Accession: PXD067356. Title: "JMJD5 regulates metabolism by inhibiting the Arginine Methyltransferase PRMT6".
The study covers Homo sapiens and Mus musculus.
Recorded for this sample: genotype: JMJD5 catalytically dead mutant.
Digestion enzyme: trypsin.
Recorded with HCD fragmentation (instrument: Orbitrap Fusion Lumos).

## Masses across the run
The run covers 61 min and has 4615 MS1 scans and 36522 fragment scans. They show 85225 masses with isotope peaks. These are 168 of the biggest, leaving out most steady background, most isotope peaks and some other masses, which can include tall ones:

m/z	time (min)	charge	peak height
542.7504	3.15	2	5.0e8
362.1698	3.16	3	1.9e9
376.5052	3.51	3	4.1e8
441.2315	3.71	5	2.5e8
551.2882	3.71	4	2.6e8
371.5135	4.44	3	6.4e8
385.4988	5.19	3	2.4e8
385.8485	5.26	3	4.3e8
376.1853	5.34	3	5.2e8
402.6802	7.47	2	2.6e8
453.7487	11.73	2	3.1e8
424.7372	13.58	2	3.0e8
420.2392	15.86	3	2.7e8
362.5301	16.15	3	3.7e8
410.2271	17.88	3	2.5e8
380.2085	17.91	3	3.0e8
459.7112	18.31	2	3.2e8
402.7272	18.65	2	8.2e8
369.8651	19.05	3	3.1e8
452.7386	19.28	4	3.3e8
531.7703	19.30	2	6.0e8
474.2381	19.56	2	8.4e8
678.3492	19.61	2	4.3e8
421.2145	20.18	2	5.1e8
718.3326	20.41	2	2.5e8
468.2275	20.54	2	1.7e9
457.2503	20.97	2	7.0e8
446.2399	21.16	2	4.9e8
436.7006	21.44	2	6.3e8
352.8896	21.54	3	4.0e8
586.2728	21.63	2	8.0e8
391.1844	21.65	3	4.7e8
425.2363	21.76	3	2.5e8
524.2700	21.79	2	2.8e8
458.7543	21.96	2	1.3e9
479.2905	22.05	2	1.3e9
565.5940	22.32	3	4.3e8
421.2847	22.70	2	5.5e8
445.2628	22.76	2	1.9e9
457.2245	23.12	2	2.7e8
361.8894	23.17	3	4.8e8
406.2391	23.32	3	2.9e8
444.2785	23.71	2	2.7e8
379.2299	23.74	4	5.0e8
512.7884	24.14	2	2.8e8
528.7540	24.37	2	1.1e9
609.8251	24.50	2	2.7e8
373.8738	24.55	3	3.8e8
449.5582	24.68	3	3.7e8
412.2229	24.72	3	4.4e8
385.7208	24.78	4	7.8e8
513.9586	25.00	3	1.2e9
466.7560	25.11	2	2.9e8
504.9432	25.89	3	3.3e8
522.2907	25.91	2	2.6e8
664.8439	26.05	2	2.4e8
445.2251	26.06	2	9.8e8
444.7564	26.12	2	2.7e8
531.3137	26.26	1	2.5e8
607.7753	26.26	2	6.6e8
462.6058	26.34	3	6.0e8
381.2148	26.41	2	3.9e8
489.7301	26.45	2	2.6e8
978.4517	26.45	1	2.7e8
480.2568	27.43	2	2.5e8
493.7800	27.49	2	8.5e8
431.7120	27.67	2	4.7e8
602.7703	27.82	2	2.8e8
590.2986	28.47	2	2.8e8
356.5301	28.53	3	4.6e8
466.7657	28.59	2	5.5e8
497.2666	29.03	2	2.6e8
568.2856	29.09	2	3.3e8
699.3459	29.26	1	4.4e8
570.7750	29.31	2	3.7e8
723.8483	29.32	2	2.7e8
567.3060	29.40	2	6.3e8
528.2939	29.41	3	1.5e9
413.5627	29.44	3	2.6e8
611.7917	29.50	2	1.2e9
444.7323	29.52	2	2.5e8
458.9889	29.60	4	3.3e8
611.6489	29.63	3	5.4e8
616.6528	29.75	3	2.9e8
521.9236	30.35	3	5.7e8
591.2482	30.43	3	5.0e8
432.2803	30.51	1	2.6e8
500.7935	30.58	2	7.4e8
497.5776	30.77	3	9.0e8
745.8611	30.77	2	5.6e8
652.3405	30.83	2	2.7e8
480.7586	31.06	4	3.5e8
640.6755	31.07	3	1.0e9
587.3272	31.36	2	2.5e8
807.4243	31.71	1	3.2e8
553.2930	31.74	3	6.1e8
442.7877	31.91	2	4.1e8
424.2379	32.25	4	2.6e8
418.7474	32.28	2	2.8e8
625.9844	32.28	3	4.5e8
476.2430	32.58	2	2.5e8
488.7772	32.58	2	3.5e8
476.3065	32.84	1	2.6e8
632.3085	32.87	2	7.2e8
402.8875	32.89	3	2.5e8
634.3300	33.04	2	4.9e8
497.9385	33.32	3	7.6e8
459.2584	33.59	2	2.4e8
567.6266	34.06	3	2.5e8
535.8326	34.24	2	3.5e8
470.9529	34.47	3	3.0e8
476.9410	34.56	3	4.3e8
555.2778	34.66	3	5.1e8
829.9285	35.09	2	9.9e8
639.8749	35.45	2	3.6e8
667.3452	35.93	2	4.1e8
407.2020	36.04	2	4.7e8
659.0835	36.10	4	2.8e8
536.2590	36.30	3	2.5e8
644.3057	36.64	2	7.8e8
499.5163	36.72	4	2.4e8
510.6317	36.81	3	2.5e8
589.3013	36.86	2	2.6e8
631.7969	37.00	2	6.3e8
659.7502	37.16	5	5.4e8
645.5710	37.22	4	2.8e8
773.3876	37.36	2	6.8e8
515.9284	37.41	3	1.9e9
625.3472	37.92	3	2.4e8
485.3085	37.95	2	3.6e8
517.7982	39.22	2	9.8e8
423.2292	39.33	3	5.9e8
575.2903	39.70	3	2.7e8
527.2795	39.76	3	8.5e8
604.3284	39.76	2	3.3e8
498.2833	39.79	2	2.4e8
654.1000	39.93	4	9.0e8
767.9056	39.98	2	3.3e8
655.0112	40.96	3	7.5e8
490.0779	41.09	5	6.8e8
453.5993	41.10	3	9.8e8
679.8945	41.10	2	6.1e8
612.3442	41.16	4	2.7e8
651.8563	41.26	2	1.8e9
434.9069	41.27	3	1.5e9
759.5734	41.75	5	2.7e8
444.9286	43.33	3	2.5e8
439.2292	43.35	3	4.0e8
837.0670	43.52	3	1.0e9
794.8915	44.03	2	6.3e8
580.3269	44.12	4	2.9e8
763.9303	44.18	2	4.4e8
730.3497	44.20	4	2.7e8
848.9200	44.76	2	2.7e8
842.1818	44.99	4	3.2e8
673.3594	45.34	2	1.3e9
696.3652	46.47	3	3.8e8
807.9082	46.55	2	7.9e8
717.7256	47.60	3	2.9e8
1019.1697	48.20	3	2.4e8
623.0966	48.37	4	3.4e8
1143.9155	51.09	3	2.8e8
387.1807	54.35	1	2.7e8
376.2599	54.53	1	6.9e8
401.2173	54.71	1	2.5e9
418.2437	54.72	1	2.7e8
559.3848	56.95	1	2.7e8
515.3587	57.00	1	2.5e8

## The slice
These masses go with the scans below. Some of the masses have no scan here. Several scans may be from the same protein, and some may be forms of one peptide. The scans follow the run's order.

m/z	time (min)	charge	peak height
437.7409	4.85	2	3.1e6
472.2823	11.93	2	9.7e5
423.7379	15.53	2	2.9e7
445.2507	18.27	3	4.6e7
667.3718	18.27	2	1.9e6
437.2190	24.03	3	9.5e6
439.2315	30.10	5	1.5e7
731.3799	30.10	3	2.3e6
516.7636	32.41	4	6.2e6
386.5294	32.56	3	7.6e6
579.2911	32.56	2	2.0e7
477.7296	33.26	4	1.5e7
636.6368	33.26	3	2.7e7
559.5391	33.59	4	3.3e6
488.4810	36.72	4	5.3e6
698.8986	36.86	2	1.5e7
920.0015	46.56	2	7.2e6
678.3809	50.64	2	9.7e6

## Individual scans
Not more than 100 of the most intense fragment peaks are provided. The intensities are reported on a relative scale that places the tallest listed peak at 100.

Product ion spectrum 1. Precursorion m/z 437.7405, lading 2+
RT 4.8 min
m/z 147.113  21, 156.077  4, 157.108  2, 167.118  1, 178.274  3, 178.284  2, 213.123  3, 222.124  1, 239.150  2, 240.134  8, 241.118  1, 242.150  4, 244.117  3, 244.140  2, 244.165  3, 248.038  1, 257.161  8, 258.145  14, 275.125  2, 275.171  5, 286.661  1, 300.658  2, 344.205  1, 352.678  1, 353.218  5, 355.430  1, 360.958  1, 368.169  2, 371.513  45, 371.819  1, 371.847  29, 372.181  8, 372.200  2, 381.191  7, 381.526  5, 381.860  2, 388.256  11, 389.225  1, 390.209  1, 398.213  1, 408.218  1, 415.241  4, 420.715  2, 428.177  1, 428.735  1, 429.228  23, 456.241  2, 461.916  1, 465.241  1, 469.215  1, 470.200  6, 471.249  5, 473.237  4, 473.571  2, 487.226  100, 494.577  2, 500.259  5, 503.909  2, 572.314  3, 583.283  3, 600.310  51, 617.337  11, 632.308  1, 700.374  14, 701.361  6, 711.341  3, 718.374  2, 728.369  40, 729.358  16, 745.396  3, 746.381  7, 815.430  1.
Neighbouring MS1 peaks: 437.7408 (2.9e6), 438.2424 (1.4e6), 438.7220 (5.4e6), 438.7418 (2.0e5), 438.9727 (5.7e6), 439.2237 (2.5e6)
Potential peptides:
- RSQDLQK, 99%
From: DNA methyltransferase 1-associated protein 1 (DMAP1, Q9NPF5)
Fragment matches: 147.113 y1 | 275.171 y2 | 388.256 y3 | 718.374 y6 | 244.140 b2 | 372.200 b3 | 487.226 b4 | 244.117 b4^2+ | 600.310 b5 | 300.658 b5^2+ | 728.369 b6 | 257.161 y2-H2O | 258.145 y2-NH3 | 469.215 b4-H2O | 470.200 b4-NH3 | 583.283 b5-NH3 | 711.341 b6-NH3 | 344.205 a3 | 572.314 a5 | 700.374 a6 | 428.735 precursor-H2O^2+ | 429.228 precursor-NH3^2+ | 242.150 internal LQ

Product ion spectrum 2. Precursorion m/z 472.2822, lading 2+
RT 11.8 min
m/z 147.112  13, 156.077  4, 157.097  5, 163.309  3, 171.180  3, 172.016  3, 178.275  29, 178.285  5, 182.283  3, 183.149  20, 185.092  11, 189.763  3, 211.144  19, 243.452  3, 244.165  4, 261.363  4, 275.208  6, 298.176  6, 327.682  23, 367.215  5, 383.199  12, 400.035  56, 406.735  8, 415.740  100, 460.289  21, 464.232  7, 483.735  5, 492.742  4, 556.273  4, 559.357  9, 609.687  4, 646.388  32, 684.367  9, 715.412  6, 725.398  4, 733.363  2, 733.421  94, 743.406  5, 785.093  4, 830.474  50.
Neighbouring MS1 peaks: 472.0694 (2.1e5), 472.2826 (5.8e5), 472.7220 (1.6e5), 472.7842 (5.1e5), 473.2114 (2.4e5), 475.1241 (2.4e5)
Potential peptides:
- LPSSVGQKK, 99%
From: DNA methyltransferase 1-associated protein 1 (DMAP1, Q9NPF5)
Fragment matches: 147.112 y1 | 275.208 y2 | 460.289 y4 | 559.357 y5 | 646.388 y6 | 733.421 y7 | 367.215 y7^2+ | 830.474 y8 | 415.740 y8^2+ | 211.144 b2 | 298.176 b3 | 715.412 y7-H2O | 406.735 y8-H2O^2+ | 183.149 a2 | 157.097 internal VG | 185.092 internal PS | 556.273 internal PSSVGQ

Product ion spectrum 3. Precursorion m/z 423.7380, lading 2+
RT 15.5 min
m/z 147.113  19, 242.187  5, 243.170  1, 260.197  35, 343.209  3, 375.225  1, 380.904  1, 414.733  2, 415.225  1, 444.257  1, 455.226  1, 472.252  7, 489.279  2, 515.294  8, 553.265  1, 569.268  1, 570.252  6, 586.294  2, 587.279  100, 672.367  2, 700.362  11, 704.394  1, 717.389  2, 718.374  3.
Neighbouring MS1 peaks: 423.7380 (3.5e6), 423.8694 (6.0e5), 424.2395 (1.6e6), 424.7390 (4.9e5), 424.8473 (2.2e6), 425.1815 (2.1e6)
Potential peptides:
- RSVEDLK, 99%
From: DNA methyltransferase 1-associated protein 1 (DMAP1, Q9NPF5)
Fragment matches: 147.113 y1 | 260.197 y2 | 375.225 y3 | 343.209 b3 | 472.252 b4 | 587.279 b5 | 700.362 b6 | 242.187 y2-H2O | 243.170 y2-NH3 | 455.226 b4-NH3 | 569.268 b5-H2O | 570.252 b5-NH3 | 444.257 a4 | 672.367 a6 | 414.733 precursor-H2O^2+ | 415.225 precursor-NH3^2+

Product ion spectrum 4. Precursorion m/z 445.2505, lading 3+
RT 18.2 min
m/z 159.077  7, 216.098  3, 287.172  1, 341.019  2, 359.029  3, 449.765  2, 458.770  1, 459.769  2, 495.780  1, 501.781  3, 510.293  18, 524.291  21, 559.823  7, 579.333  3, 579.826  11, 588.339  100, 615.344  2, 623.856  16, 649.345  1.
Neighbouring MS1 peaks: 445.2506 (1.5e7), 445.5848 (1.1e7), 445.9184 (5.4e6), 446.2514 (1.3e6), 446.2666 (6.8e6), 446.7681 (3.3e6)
Potential peptides:
- SAGVTLRSQRMK, 99%
From: DNA methyltransferase 1-associated protein 1 (DMAP1, Q9NPF5)
Fragment matches: 649.345 y5 | 459.769 y7^2+ | 510.293 y8^2+ | 559.823 y9^2+ | 588.339 y10^2+ | 623.856 y11^2+ | 159.077 b2 | 216.098 b3 | 501.781 y8-NH3^2+ | 579.333 y10-H2O^2+ | 579.826 y10-NH3^2+ | 615.344 y11-NH3^2+

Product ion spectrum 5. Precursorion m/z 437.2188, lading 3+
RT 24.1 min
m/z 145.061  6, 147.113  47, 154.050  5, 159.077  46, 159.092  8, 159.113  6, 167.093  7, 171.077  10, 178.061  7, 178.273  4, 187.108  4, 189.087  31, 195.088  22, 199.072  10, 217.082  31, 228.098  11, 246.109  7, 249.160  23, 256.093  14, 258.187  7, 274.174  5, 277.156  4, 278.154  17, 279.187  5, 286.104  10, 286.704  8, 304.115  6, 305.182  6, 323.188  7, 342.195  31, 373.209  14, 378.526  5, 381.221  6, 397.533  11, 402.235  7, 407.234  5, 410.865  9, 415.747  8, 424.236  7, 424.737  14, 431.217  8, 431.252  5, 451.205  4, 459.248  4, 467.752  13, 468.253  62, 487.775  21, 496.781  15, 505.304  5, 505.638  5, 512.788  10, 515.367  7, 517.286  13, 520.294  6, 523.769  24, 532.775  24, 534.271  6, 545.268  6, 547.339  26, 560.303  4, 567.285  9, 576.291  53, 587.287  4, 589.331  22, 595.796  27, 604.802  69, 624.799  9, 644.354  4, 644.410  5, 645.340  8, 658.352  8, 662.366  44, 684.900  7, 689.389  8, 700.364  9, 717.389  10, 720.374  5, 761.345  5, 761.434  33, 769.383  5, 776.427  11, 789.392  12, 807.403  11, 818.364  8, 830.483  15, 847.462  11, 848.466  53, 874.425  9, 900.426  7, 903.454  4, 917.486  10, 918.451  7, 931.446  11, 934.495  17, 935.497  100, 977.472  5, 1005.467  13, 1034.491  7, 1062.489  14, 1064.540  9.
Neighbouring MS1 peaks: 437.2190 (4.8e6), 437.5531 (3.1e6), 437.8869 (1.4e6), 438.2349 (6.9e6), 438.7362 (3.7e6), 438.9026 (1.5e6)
Potential peptides:
- TGSESSVDRLMK, 99%
From: Coatomer subunit gamma-2 (COPG2, Q9UBF2)
Fragment matches: 147.113 y1 | 278.154 y2 | 547.339 y4 | 274.174 y4^2+ | 662.366 y5 | 761.434 y6 | 381.221 y6^2+ | 848.466 y7 | 424.737 y7^2+ | 935.497 y8 | 468.253 y8^2+ | 1064.540 y9 | 532.775 y9^2+ | 576.291 y10^2+ | 604.802 y11^2+ | 159.077 b2 | 246.109 b3 | 644.354 y5-H2O | 645.340 y5-NH3 | 917.486 y8-H2O | 459.248 y8-H2O^2+ | 523.769 y9-H2O^2+ | 567.285 y10-H2O^2+ | 595.796 y11-H2O^2+ | 228.098 b3-H2O | 451.205 b9-H2O^2+ | 431.217 precursor-H2O^3+ | 145.061 internal GS | 159.113 internal SV-CO | 187.108 internal SV | 189.087 internal SE-CO | 199.072 internal SE-H2O | 217.082 internal SE | 286.104 internal SES-H2O | 304.115 internal SES

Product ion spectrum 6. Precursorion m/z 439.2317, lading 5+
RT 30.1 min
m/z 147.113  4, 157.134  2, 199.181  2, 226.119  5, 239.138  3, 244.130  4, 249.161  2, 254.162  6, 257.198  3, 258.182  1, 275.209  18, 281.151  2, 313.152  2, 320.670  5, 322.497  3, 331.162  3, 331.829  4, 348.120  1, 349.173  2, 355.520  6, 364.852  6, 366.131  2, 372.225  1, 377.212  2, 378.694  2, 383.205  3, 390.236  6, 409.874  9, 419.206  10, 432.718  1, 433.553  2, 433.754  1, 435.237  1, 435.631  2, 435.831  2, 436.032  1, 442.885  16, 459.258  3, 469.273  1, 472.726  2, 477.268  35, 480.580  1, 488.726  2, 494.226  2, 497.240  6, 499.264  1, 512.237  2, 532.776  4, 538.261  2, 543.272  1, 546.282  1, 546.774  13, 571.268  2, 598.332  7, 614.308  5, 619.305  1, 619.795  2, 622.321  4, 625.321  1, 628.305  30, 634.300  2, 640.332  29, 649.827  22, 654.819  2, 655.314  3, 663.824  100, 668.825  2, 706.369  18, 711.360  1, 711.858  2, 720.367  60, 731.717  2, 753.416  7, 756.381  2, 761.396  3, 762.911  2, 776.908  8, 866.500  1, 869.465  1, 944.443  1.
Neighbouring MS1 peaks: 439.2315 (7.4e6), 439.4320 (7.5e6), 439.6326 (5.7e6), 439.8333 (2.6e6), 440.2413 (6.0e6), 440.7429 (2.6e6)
Potential peptides:
- RPEGMHREVYALLYSDKK, 99%
From: DNA methyltransferase 1-associated protein 1 (DMAP1, Q9NPF5)
Fragment matches: 147.113 y1 | 275.209 y2 | 390.236 y3 | 477.268 y4 | 239.138 y4^2+ | 640.332 y5 | 320.670 y5^2+ | 753.416 y6 | 377.212 y6^2+ | 866.500 y7 | 433.754 y7^2+ | 469.273 y8^2+ | 254.162 b2 | 383.205 b3 | 571.268 b5 | 432.718 b7^2+ | 497.240 b8^2+ | 331.829 b8^3+ | 546.774 b9^2+ | 364.852 b9^3+ | 628.305 b10^2+ | 419.206 b10^3+ | 663.824 b11^2+ | 442.885 b11^3+ | 720.367 b12^2+ | 480.580 b12^3+ | 776.908 b13^2+ | 257.198 y2-H2O | 258.182 y2-NH3 | 372.225 y3-H2O | 459.258 y4-H2O | 622.321 y5-H2O | 488.726 b8-NH3^2+ | 538.261 b9-NH3^2+ | 619.305 b10-H2O^2+ | 619.795 b10-NH3^2+ | 654.819 b11-H2O^2+ | 655.314 b11-NH3^2+ | 711.360 b12-H2O^2+ | 711.858 b12-NH3^2+ | 543.272 a5 | 435.631 precursor-H2O^5+ | 435.831 precursor-NH3^5+ | 244.130 internal DK | 313.152 internal SDK-H2O | 331.162 internal SDK | 348.120 internal YSD-H2O | 366.131 internal YSD | 494.226 internal YSDK | 436.032 precursor-NH3^5+ isotope

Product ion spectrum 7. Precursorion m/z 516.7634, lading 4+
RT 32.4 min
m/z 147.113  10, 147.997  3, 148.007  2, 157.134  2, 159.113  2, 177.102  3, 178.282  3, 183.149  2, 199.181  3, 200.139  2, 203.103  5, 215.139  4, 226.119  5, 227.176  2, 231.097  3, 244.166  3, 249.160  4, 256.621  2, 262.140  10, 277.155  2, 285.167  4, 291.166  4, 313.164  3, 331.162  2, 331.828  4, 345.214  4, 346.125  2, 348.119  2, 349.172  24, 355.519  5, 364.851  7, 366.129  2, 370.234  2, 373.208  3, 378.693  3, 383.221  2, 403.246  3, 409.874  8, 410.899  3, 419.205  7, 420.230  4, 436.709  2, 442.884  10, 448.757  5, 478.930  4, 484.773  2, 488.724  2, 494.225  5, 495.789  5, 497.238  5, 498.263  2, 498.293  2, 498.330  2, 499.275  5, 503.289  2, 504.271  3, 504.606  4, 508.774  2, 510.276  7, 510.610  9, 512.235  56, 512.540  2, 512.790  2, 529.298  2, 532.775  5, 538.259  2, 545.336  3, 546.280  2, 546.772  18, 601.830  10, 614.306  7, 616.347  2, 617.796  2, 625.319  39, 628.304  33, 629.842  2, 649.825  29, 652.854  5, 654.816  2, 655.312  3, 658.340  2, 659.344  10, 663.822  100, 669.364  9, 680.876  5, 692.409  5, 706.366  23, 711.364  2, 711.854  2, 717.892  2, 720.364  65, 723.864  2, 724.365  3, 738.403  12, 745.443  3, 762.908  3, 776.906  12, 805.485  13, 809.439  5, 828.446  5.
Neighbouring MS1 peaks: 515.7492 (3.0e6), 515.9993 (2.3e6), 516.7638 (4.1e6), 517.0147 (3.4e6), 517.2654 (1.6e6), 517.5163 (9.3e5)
Compared with scan 6, the neutral mass is about 128.10 Da lighter. Shared peaks include scan 6's b9^3+, b10^2+, b10^3+, b11^2+, b11^3+, b12^2+, b13^2+ and y1. Shifted by that mass, divided by the ion's charge: scan 6's y3 to 262.140 (y2 here), y4 to 349.172 (y3 here), y5 to 512.235 (y4 here), y5^2+ to 256.621 (y4^2+ here), y6 to 625.319 (y5 here).
Potential peptides:
- RPEGMHREVYALLYSDK, 99%
From: DNA methyltransferase 1-associated protein 1 (DMAP1, Q9NPF5)
Fragment matches: 147.113 y1 | 262.140 y2 | 349.172 y3 | 512.235 y4 | 256.621 y4^2+ | 625.319 y5 | 313.164 y5^2+ | 738.403 y6 | 809.439 y7 | 497.238 b8^2+ | 331.828 b8^3+ | 546.772 b9^2+ | 364.851 b9^3+ | 628.304 b10^2+ | 419.205 b10^3+ | 663.822 b11^2+ | 442.884 b11^3+ | 720.364 b12^2+ | 776.906 b13^2+ | 331.162 y3-H2O | 494.225 y4-H2O | 488.724 b8-NH3^2+ | 538.259 b9-NH3^2+ | 654.816 b11-H2O^2+ | 655.312 b11-NH3^2+ | 711.364 b12-H2O^2+ | 711.854 b12-NH3^2+ | 199.181 internal LL-CO | 227.176 internal LL | 249.160 internal LY-CO | 277.155 internal LY | 348.119 internal YSD-H2O | 366.129 internal YSD
Probable co-eluting peptide: GFGLEGVPEK, 2+, precursor 516.77. Ions: 373.208 y3 | 529.298 y5 | 658.340 y6 | 828.446 y8

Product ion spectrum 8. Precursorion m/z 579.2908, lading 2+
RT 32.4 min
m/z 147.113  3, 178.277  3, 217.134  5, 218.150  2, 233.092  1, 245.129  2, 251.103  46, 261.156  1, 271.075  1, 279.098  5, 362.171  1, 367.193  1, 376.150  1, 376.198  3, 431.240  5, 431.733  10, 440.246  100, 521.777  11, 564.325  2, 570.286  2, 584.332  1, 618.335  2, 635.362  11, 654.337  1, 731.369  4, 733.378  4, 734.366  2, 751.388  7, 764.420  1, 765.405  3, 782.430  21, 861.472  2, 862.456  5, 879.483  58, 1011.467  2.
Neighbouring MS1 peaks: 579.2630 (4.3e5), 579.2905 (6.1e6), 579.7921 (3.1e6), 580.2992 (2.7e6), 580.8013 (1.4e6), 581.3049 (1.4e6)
Potential peptides:
- DYPFARFNK, 99%
From: DNA methyltransferase 1-associated protein 1 (DMAP1, Q9NPF5)
Fragment matches: 147.113 y1 | 261.156 y2 | 564.325 y4 | 635.362 y5 | 782.430 y6 | 879.483 y7 | 440.246 y7^2+ | 521.777 y8^2+ | 279.098 b2 | 376.150 b3 | 1011.467 b8 | 618.335 y5-NH3 | 765.405 y6-NH3 | 862.456 y7-NH3 | 431.733 y7-NH3^2+ | 251.103 a2 | 570.286 precursor-H2O^2+ | 217.134 internal PF-CO | 245.129 internal PF | 733.378 internal PFARFN

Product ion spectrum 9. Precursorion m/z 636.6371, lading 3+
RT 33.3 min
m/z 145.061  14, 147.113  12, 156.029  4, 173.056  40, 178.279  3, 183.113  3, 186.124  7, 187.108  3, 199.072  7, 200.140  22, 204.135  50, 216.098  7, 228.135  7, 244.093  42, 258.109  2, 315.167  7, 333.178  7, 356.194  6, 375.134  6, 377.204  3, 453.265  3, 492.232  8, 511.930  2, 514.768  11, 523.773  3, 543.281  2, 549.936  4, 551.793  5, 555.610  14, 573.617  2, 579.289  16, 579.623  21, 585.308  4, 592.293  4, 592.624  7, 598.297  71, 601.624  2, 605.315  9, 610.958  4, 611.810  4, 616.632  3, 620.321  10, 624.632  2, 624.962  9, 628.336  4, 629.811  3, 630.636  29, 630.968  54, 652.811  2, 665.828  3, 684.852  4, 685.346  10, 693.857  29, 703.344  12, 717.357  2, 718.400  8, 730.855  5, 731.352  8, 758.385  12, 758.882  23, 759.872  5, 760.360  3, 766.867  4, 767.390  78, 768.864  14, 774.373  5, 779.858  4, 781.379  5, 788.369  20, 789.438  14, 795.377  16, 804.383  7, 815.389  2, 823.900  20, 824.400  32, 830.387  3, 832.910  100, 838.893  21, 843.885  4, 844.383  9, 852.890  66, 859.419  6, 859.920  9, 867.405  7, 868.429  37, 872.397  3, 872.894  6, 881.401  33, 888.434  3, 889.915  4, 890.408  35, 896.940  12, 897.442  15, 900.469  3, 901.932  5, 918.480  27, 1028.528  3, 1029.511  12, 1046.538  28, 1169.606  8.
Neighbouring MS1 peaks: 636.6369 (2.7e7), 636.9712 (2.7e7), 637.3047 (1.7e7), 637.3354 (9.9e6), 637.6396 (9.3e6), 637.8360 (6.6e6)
Potential peptides:
- DGAMFFHWRRAAEEGK, 99%
From: DNA methyltransferase 1-associated protein 1 (DMAP1, Q9NPF5)
Fragment matches: 147.113 y1 | 204.135 y2 | 333.178 y3 | 551.793 y9^2+ | 620.321 y10^2+ | 693.857 y11^2+ | 767.390 y12^2+ | 832.910 y13^2+ | 555.610 y13^3+ | 868.429 y14^2+ | 579.289 y14^3+ | 896.940 y15^2+ | 598.297 y15^3+ | 173.056 b2 | 244.093 b3 | 375.134 b4 | 652.811 b10^2+ | 788.369 b13^2+ | 852.890 b14^2+ | 881.401 b15^2+ | 186.124 y2-H2O | 187.108 y2-NH3 | 315.167 y3-H2O | 543.281 y9-NH3^2+ | 611.810 y10-NH3^2+ | 684.852 y11-H2O^2+ | 685.346 y11-NH3^2+ | 758.385 y12-H2O^2+ | 758.882 y12-NH3^2+ | 823.900 y13-H2O^2+ | 824.400 y13-NH3^2+ | 859.419 y14-H2O^2+ | 859.920 y14-NH3^2+ | 888.434 y15-NH3^2+ | 779.858 b13-NH3^2+ | 843.885 b14-H2O^2+ | 844.383 b14-NH3^2+ | 872.397 b15-H2O^2+ | 872.894 b15-NH3^2+ | 145.061 a2 | 216.098 a3 | 630.636 precursor-H2O^3+ | 630.968 precursor-NH3^3+ | 579.623 y14^3+ isotope | 897.442 y15^2+ isotope
Probable co-eluting peptide: NLQEALIDTEK, 2+, precursor 637.34. Ions: 228.135 b2 | 356.194 b3 | 377.204 y3 | 492.232 y4 | 605.315 y5 | 718.400 y6 | 789.438 y7 | 918.480 y8 | 1046.538 y9

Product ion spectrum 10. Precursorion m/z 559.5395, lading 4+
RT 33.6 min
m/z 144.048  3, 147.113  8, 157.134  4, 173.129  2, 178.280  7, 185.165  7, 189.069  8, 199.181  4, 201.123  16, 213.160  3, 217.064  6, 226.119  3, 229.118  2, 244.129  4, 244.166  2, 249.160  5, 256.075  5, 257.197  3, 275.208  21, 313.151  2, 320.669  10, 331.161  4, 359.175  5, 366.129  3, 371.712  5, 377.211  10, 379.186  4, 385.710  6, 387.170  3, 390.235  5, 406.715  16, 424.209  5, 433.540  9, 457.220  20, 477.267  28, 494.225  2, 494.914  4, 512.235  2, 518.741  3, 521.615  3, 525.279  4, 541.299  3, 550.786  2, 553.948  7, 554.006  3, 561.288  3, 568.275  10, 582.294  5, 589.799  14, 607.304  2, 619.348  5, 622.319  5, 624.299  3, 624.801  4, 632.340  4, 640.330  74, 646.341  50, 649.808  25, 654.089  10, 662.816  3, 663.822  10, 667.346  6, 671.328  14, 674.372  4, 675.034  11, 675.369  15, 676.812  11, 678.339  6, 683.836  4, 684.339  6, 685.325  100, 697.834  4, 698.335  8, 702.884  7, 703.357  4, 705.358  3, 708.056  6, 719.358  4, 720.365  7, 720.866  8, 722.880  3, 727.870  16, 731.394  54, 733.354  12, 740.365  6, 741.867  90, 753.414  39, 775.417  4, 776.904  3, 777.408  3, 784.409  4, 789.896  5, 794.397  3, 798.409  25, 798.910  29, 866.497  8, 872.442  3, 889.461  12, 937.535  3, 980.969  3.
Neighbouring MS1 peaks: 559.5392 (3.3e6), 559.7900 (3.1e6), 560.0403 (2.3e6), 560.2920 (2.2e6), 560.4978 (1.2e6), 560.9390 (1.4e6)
Against scan 6, this peptide measures about 43.01 Da heavier. The peaks in common include scan 6's y2, y3, y4, y5, y5^2+, y6, y6^2+ and y7. Moved by the same mass, divided by the ion's charge: scan 6's b8^2+ to 518.741, b9^2+ to 568.275, b9^3+ to 379.186, b10^2+ to 649.808, b10^3+ to 433.540.
Potential peptides:
- [Carbamyl]-RPEGMHREVYALLYSDKK, 60%
From: DNA methyltransferase 1-associated protein 1 (DMAP1, Q9NPF5), if the peptide is right
Fragment matches: 147.113 y1 | 275.208 y2 | 390.235 y3 | 477.267 y4 | 640.330 y5 | 320.669 y5^2+ | 753.414 y6 | 377.211 y6^2+ | 866.497 y7 | 937.535 y8 | 541.299 y13^3+ | 518.741 b8^2+ | 568.275 b9^2+ | 379.186 b9^3+ | 649.808 b10^2+ | 433.540 b10^3+ | 685.325 b11^2+ | 457.220 b11^3+ | 741.867 b12^2+ | 494.914 b12^3+ | 798.409 b13^2+ | 980.969 b16^2+ | 257.197 y2-H2O | 622.319 y5-H2O | 676.812 b11-NH3^2+ | 733.354 b12-NH3^2+ | 789.896 b13-NH3^2+ | 189.069 internal GM | 201.123 internal EV-CO | 229.118 internal EV | 244.129 internal DK | 313.151 internal SDK-H2O | 331.161 internal SDK | 366.129 internal YSD | 494.225 internal YSDK | 798.910 b13^2+ isotope

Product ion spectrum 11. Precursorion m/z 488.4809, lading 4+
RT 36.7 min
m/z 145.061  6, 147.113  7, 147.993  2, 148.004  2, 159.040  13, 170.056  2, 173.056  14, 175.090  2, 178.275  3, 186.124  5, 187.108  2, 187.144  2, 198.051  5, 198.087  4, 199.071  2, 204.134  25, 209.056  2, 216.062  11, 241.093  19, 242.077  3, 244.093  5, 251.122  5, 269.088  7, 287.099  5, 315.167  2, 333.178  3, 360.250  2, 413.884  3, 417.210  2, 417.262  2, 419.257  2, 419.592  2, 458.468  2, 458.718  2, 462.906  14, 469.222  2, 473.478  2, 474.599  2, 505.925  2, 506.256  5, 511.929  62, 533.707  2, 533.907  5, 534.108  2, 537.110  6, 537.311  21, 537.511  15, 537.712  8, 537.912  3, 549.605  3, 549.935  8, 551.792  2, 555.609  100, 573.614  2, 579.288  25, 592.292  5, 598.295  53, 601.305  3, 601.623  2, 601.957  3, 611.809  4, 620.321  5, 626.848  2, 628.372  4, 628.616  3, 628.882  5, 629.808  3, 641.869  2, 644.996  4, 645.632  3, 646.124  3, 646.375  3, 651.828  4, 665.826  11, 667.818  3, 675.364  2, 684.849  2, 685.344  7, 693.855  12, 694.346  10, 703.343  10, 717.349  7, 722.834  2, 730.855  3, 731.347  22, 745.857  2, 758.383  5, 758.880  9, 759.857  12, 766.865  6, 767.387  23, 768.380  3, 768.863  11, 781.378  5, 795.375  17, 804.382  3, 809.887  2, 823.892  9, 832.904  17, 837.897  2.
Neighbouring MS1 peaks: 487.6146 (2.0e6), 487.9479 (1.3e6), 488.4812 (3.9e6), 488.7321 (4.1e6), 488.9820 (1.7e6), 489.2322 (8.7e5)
Relative to scan 9, the neutral mass is about 43.01 Da heavier. Shared peaks include scan 9's y9^2+, y10^2+, y11^2+, y12^2+, y13^2+, y13^3+, y14^3+ and y15^3+. Shifted by that mass: that scan's b2 to 216.062, b3 to 287.099.
Potential peptides:
- [Carbamyl]-DGAMFFHWRRAAEEGK, 80%
From: DNA methyltransferase 1-associated protein 1 (DMAP1, Q9NPF5), if the peptide is right
Fragment matches: 147.113 y1 | 204.134 y2 | 333.178 y3 | 551.792 y9^2+ | 620.321 y10^2+ | 413.884 y10^3+ | 693.855 y11^2+ | 462.906 y11^3+ | 767.387 y12^2+ | 511.929 y12^3+ | 832.904 y13^2+ | 555.609 y13^3+ | 579.288 y14^3+ | 598.295 y15^3+ | 159.040 b1 | 216.062 b2 | 287.099 b3 | 186.124 y2-H2O | 187.108 y2-NH3 | 315.167 y3-H2O | 611.809 y10-NH3^2+ | 684.849 y11-H2O^2+ | 685.344 y11-NH3^2+ | 758.383 y12-H2O^2+ | 758.880 y12-NH3^2+ | 198.051 b2-H2O | 269.088 b3-H2O

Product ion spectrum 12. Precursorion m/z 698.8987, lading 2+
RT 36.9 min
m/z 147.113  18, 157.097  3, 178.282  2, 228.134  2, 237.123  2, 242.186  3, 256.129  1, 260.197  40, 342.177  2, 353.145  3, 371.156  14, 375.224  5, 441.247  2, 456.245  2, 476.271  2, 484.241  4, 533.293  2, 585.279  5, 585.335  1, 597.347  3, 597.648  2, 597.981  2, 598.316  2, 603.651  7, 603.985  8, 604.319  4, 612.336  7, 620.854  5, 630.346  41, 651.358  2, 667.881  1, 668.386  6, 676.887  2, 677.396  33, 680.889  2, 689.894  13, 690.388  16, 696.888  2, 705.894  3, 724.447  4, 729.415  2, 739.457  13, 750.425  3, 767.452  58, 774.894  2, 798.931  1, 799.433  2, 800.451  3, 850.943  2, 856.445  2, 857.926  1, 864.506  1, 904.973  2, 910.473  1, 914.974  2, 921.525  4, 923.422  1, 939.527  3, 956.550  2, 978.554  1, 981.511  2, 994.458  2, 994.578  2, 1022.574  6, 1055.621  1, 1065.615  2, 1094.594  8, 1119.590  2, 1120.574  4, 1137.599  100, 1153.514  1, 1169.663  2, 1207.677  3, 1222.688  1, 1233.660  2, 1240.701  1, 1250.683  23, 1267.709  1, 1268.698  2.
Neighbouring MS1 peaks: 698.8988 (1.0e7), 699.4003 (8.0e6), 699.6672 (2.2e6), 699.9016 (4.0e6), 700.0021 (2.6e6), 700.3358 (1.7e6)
Potential peptides:
- [Carbamyl]-LANVRAVPGTDLK, 90%
From: DNA methyltransferase 1-associated protein 1 (DMAP1, Q9NPF5)
Fragment matches: 147.113 y1 | 260.197 y2 | 375.224 y3 | 476.271 y4 | 533.293 y5 | 630.346 y6 | 729.415 y7 | 800.451 y8 | 956.550 y9 | 1055.621 y10 | 1169.663 y11 | 585.335 y11^2+ | 1240.701 y12 | 620.854 y12^2+ | 157.097 b1 | 228.134 b2 | 342.177 b3 | 441.247 b4 | 597.347 b5 | 668.386 b6 | 767.452 b7 | 864.506 b8 | 921.525 b9 | 1022.574 b10 | 1137.599 b11 | 1250.683 b12 | 242.186 y2-H2O | 612.336 y6-H2O | 939.527 y9-NH3 | 1222.688 y12-H2O | 651.358 b6-NH3 | 750.425 b7-NH3 | 1119.590 b11-H2O | 1120.574 b11-NH3 | 1233.660 b12-NH3 | 739.457 a7 | 994.578 a10 | 689.894 precursor-H2O^2+ | 690.388 precursor-NH3^2+ | 256.129 internal PGT | 371.156 internal PGTD | 484.241 internal PGTDL

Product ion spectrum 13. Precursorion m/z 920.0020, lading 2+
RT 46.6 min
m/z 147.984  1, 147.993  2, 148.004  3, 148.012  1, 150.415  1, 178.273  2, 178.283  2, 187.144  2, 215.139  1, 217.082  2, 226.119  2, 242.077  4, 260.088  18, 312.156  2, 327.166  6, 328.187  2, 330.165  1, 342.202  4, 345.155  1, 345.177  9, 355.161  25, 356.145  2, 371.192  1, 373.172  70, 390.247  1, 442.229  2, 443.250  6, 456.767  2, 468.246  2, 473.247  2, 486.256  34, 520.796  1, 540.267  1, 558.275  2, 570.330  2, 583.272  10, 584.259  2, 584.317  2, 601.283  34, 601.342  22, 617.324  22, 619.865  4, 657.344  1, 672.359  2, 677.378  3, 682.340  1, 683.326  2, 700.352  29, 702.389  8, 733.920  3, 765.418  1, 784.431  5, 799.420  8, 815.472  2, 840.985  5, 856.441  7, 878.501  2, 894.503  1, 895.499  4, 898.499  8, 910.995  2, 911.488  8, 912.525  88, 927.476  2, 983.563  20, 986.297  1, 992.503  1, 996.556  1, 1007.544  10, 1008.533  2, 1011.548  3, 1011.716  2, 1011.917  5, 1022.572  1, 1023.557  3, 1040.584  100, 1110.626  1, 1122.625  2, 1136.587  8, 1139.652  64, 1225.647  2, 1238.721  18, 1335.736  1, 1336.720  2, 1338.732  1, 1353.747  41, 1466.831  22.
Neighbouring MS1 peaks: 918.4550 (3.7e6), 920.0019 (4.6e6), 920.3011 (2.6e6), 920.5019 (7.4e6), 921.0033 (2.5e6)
Potential peptides:
- [Carbamyl]-DTIIDVVGAPLTPNSRK, 65%
From: DNA methyltransferase 1-associated protein 1 (DMAP1, Q9NPF5), if the peptide is right
Fragment matches: 390.247 y3 | 601.342 y5 | 702.389 y6 | 815.472 y7 | 912.525 y8 | 456.767 y8^2+ | 983.563 y9 | 1040.584 y10 | 520.796 y10^2+ | 1139.652 y11 | 570.330 y11^2+ | 1238.721 y12 | 619.865 y12^2+ | 1353.747 y13 | 677.378 y13^2+ | 1466.831 y14 | 733.920 y14^2+ | 840.985 y16^2+ | 260.088 b2 | 373.172 b3 | 486.256 b4 | 601.283 b5 | 700.352 b6 | 799.420 b7 | 856.441 b8 | 927.476 b9 | 584.317 y5-NH3 | 895.499 y8-NH3 | 1022.572 y10-H2O | 1023.557 y10-NH3 | 1122.625 y11-NH3 | 1336.720 y13-NH3 | 242.077 b2-H2O | 355.161 b3-H2O | 468.246 b4-H2O | 583.272 b5-H2O | 682.340 b6-H2O | 345.177 a3 | 672.359 a6 | 910.995 precursor-H2O^2+ | 911.488 precursor-NH3^2+ | 187.144 internal TI-CO | 215.139 internal TI | 226.119 internal GAP | 328.187 internal IDV | 342.202 internal IID | 371.192 internal DVVG | 443.250 internal TIID

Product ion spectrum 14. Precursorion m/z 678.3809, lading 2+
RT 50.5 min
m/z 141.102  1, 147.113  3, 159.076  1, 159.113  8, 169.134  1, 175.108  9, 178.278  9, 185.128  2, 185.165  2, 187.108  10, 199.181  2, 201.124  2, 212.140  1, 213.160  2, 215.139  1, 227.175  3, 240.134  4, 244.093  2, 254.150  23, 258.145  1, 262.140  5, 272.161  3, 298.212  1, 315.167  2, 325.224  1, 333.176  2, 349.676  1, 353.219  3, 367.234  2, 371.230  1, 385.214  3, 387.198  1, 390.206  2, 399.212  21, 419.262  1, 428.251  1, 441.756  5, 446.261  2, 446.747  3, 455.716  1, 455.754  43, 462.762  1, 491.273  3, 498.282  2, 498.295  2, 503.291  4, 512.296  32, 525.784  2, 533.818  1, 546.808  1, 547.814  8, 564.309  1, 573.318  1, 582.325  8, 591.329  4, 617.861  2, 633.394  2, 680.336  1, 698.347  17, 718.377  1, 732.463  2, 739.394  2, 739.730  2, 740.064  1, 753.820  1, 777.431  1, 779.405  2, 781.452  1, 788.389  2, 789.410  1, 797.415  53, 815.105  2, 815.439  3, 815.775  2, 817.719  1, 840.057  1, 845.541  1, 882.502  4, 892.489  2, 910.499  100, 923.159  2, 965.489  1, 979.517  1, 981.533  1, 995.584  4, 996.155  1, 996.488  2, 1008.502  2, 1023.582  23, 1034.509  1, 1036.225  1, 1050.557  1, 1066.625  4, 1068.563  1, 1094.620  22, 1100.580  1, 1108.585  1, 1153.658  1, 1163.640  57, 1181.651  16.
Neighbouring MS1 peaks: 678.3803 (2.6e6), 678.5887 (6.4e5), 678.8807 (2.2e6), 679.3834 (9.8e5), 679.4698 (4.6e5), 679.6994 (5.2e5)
Potential peptides:
- ERTPVDVILASVG, 99%
From: Coatomer subunit gamma-2 (COPG2, Q9UBF2)
Fragment matches: 175.108 y2 | 262.140 y3 | 333.176 y4 | 446.261 y5 | 387.198 b3 | 698.347 b6 | 349.676 b6^2+ | 797.415 b7 | 399.212 b7^2+ | 910.499 b8 | 455.754 b8^2+ | 1023.582 b9 | 512.296 b9^2+ | 1094.620 b10 | 547.814 b10^2+ | 1181.651 b11 | 591.329 b11^2+ | 315.167 y4-H2O | 428.251 y5-H2O | 680.336 b6-H2O | 779.405 b7-H2O | 390.206 b7-H2O^2+ | 892.489 b8-H2O | 446.747 b8-H2O^2+ | 503.291 b9-H2O^2+ | 1163.640 b11-H2O | 582.325 b11-H2O^2+ | 882.502 a8 | 995.584 a9 | 1066.625 a10 | 1153.658 a11 | 159.076 internal AS | 159.113 internal SV-CO | 185.128 internal LA | 185.165 internal VI-CO | 187.108 internal SV | 199.181 internal IL-CO | 213.160 internal VI | 227.175 internal IL | 240.134 internal ASV-H2O | 254.150 internal LAS-H2O | 258.145 internal ASV | 272.161 internal LAS | 298.212 internal ILA | 371.230 internal LASV

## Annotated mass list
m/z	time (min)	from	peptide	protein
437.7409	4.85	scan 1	RSQDLQK	DMAP1
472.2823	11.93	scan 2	LPSSVGQKK	DMAP1
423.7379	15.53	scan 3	RSVEDLK	DMAP1
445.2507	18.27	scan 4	SAGVTLRSQRMK	DMAP1
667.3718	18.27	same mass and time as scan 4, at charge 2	SAGVTLRSQRMK	DMAP1
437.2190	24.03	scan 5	TGSESSVDRLMK	COPG2
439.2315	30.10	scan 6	RPEGMHREVYALLYSDKK	DMAP1
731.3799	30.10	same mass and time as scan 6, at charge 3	RPEGMHREVYALLYSDKK	DMAP1
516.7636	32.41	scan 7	RPEGMHREVYALLYSDK	DMAP1
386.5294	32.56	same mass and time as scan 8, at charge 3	DYPFARFNK	DMAP1
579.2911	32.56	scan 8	DYPFARFNK	DMAP1
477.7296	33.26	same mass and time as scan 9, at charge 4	DGAMFFHWRRAAEEGK	DMAP1
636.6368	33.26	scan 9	DGAMFFHWRRAAEEGK	DMAP1
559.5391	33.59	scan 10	[Carbamyl]-RPEGMHREVYALLYSDKK (uncertain)	DMAP1, if the peptide is right
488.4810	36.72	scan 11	[Carbamyl]-DGAMFFHWRRAAEEGK (uncertain)	DMAP1, if the peptide is right
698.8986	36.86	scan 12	[Carbamyl]-LANVRAVPGTDLK	DMAP1
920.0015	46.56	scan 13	[Carbamyl]-DTIIDVVGAPLTPNSRK (uncertain)	DMAP1, if the peptide is right
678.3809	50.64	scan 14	ERTPVDVILASVG	COPG2

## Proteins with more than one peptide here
- Scans 1, 2, 3, 4, 6, 7, 8, 9 and 12: 9 peptides of DNA methyltransferase 1-associated protein 1 (DMAP1, Q9NPF5). These scans cover residues 49-66, 107-131, 186-192, 202-214, 264-270 and 317-337 of its 467 residues. Scans 10, 11 and 13 may belong here too.
- Scans 5 and 14: 2 peptides of Coatomer subunit gamma-2 (COPG2, Q9UBF2). These scans cover residues 351-362 and 859-871 of its 871 residues.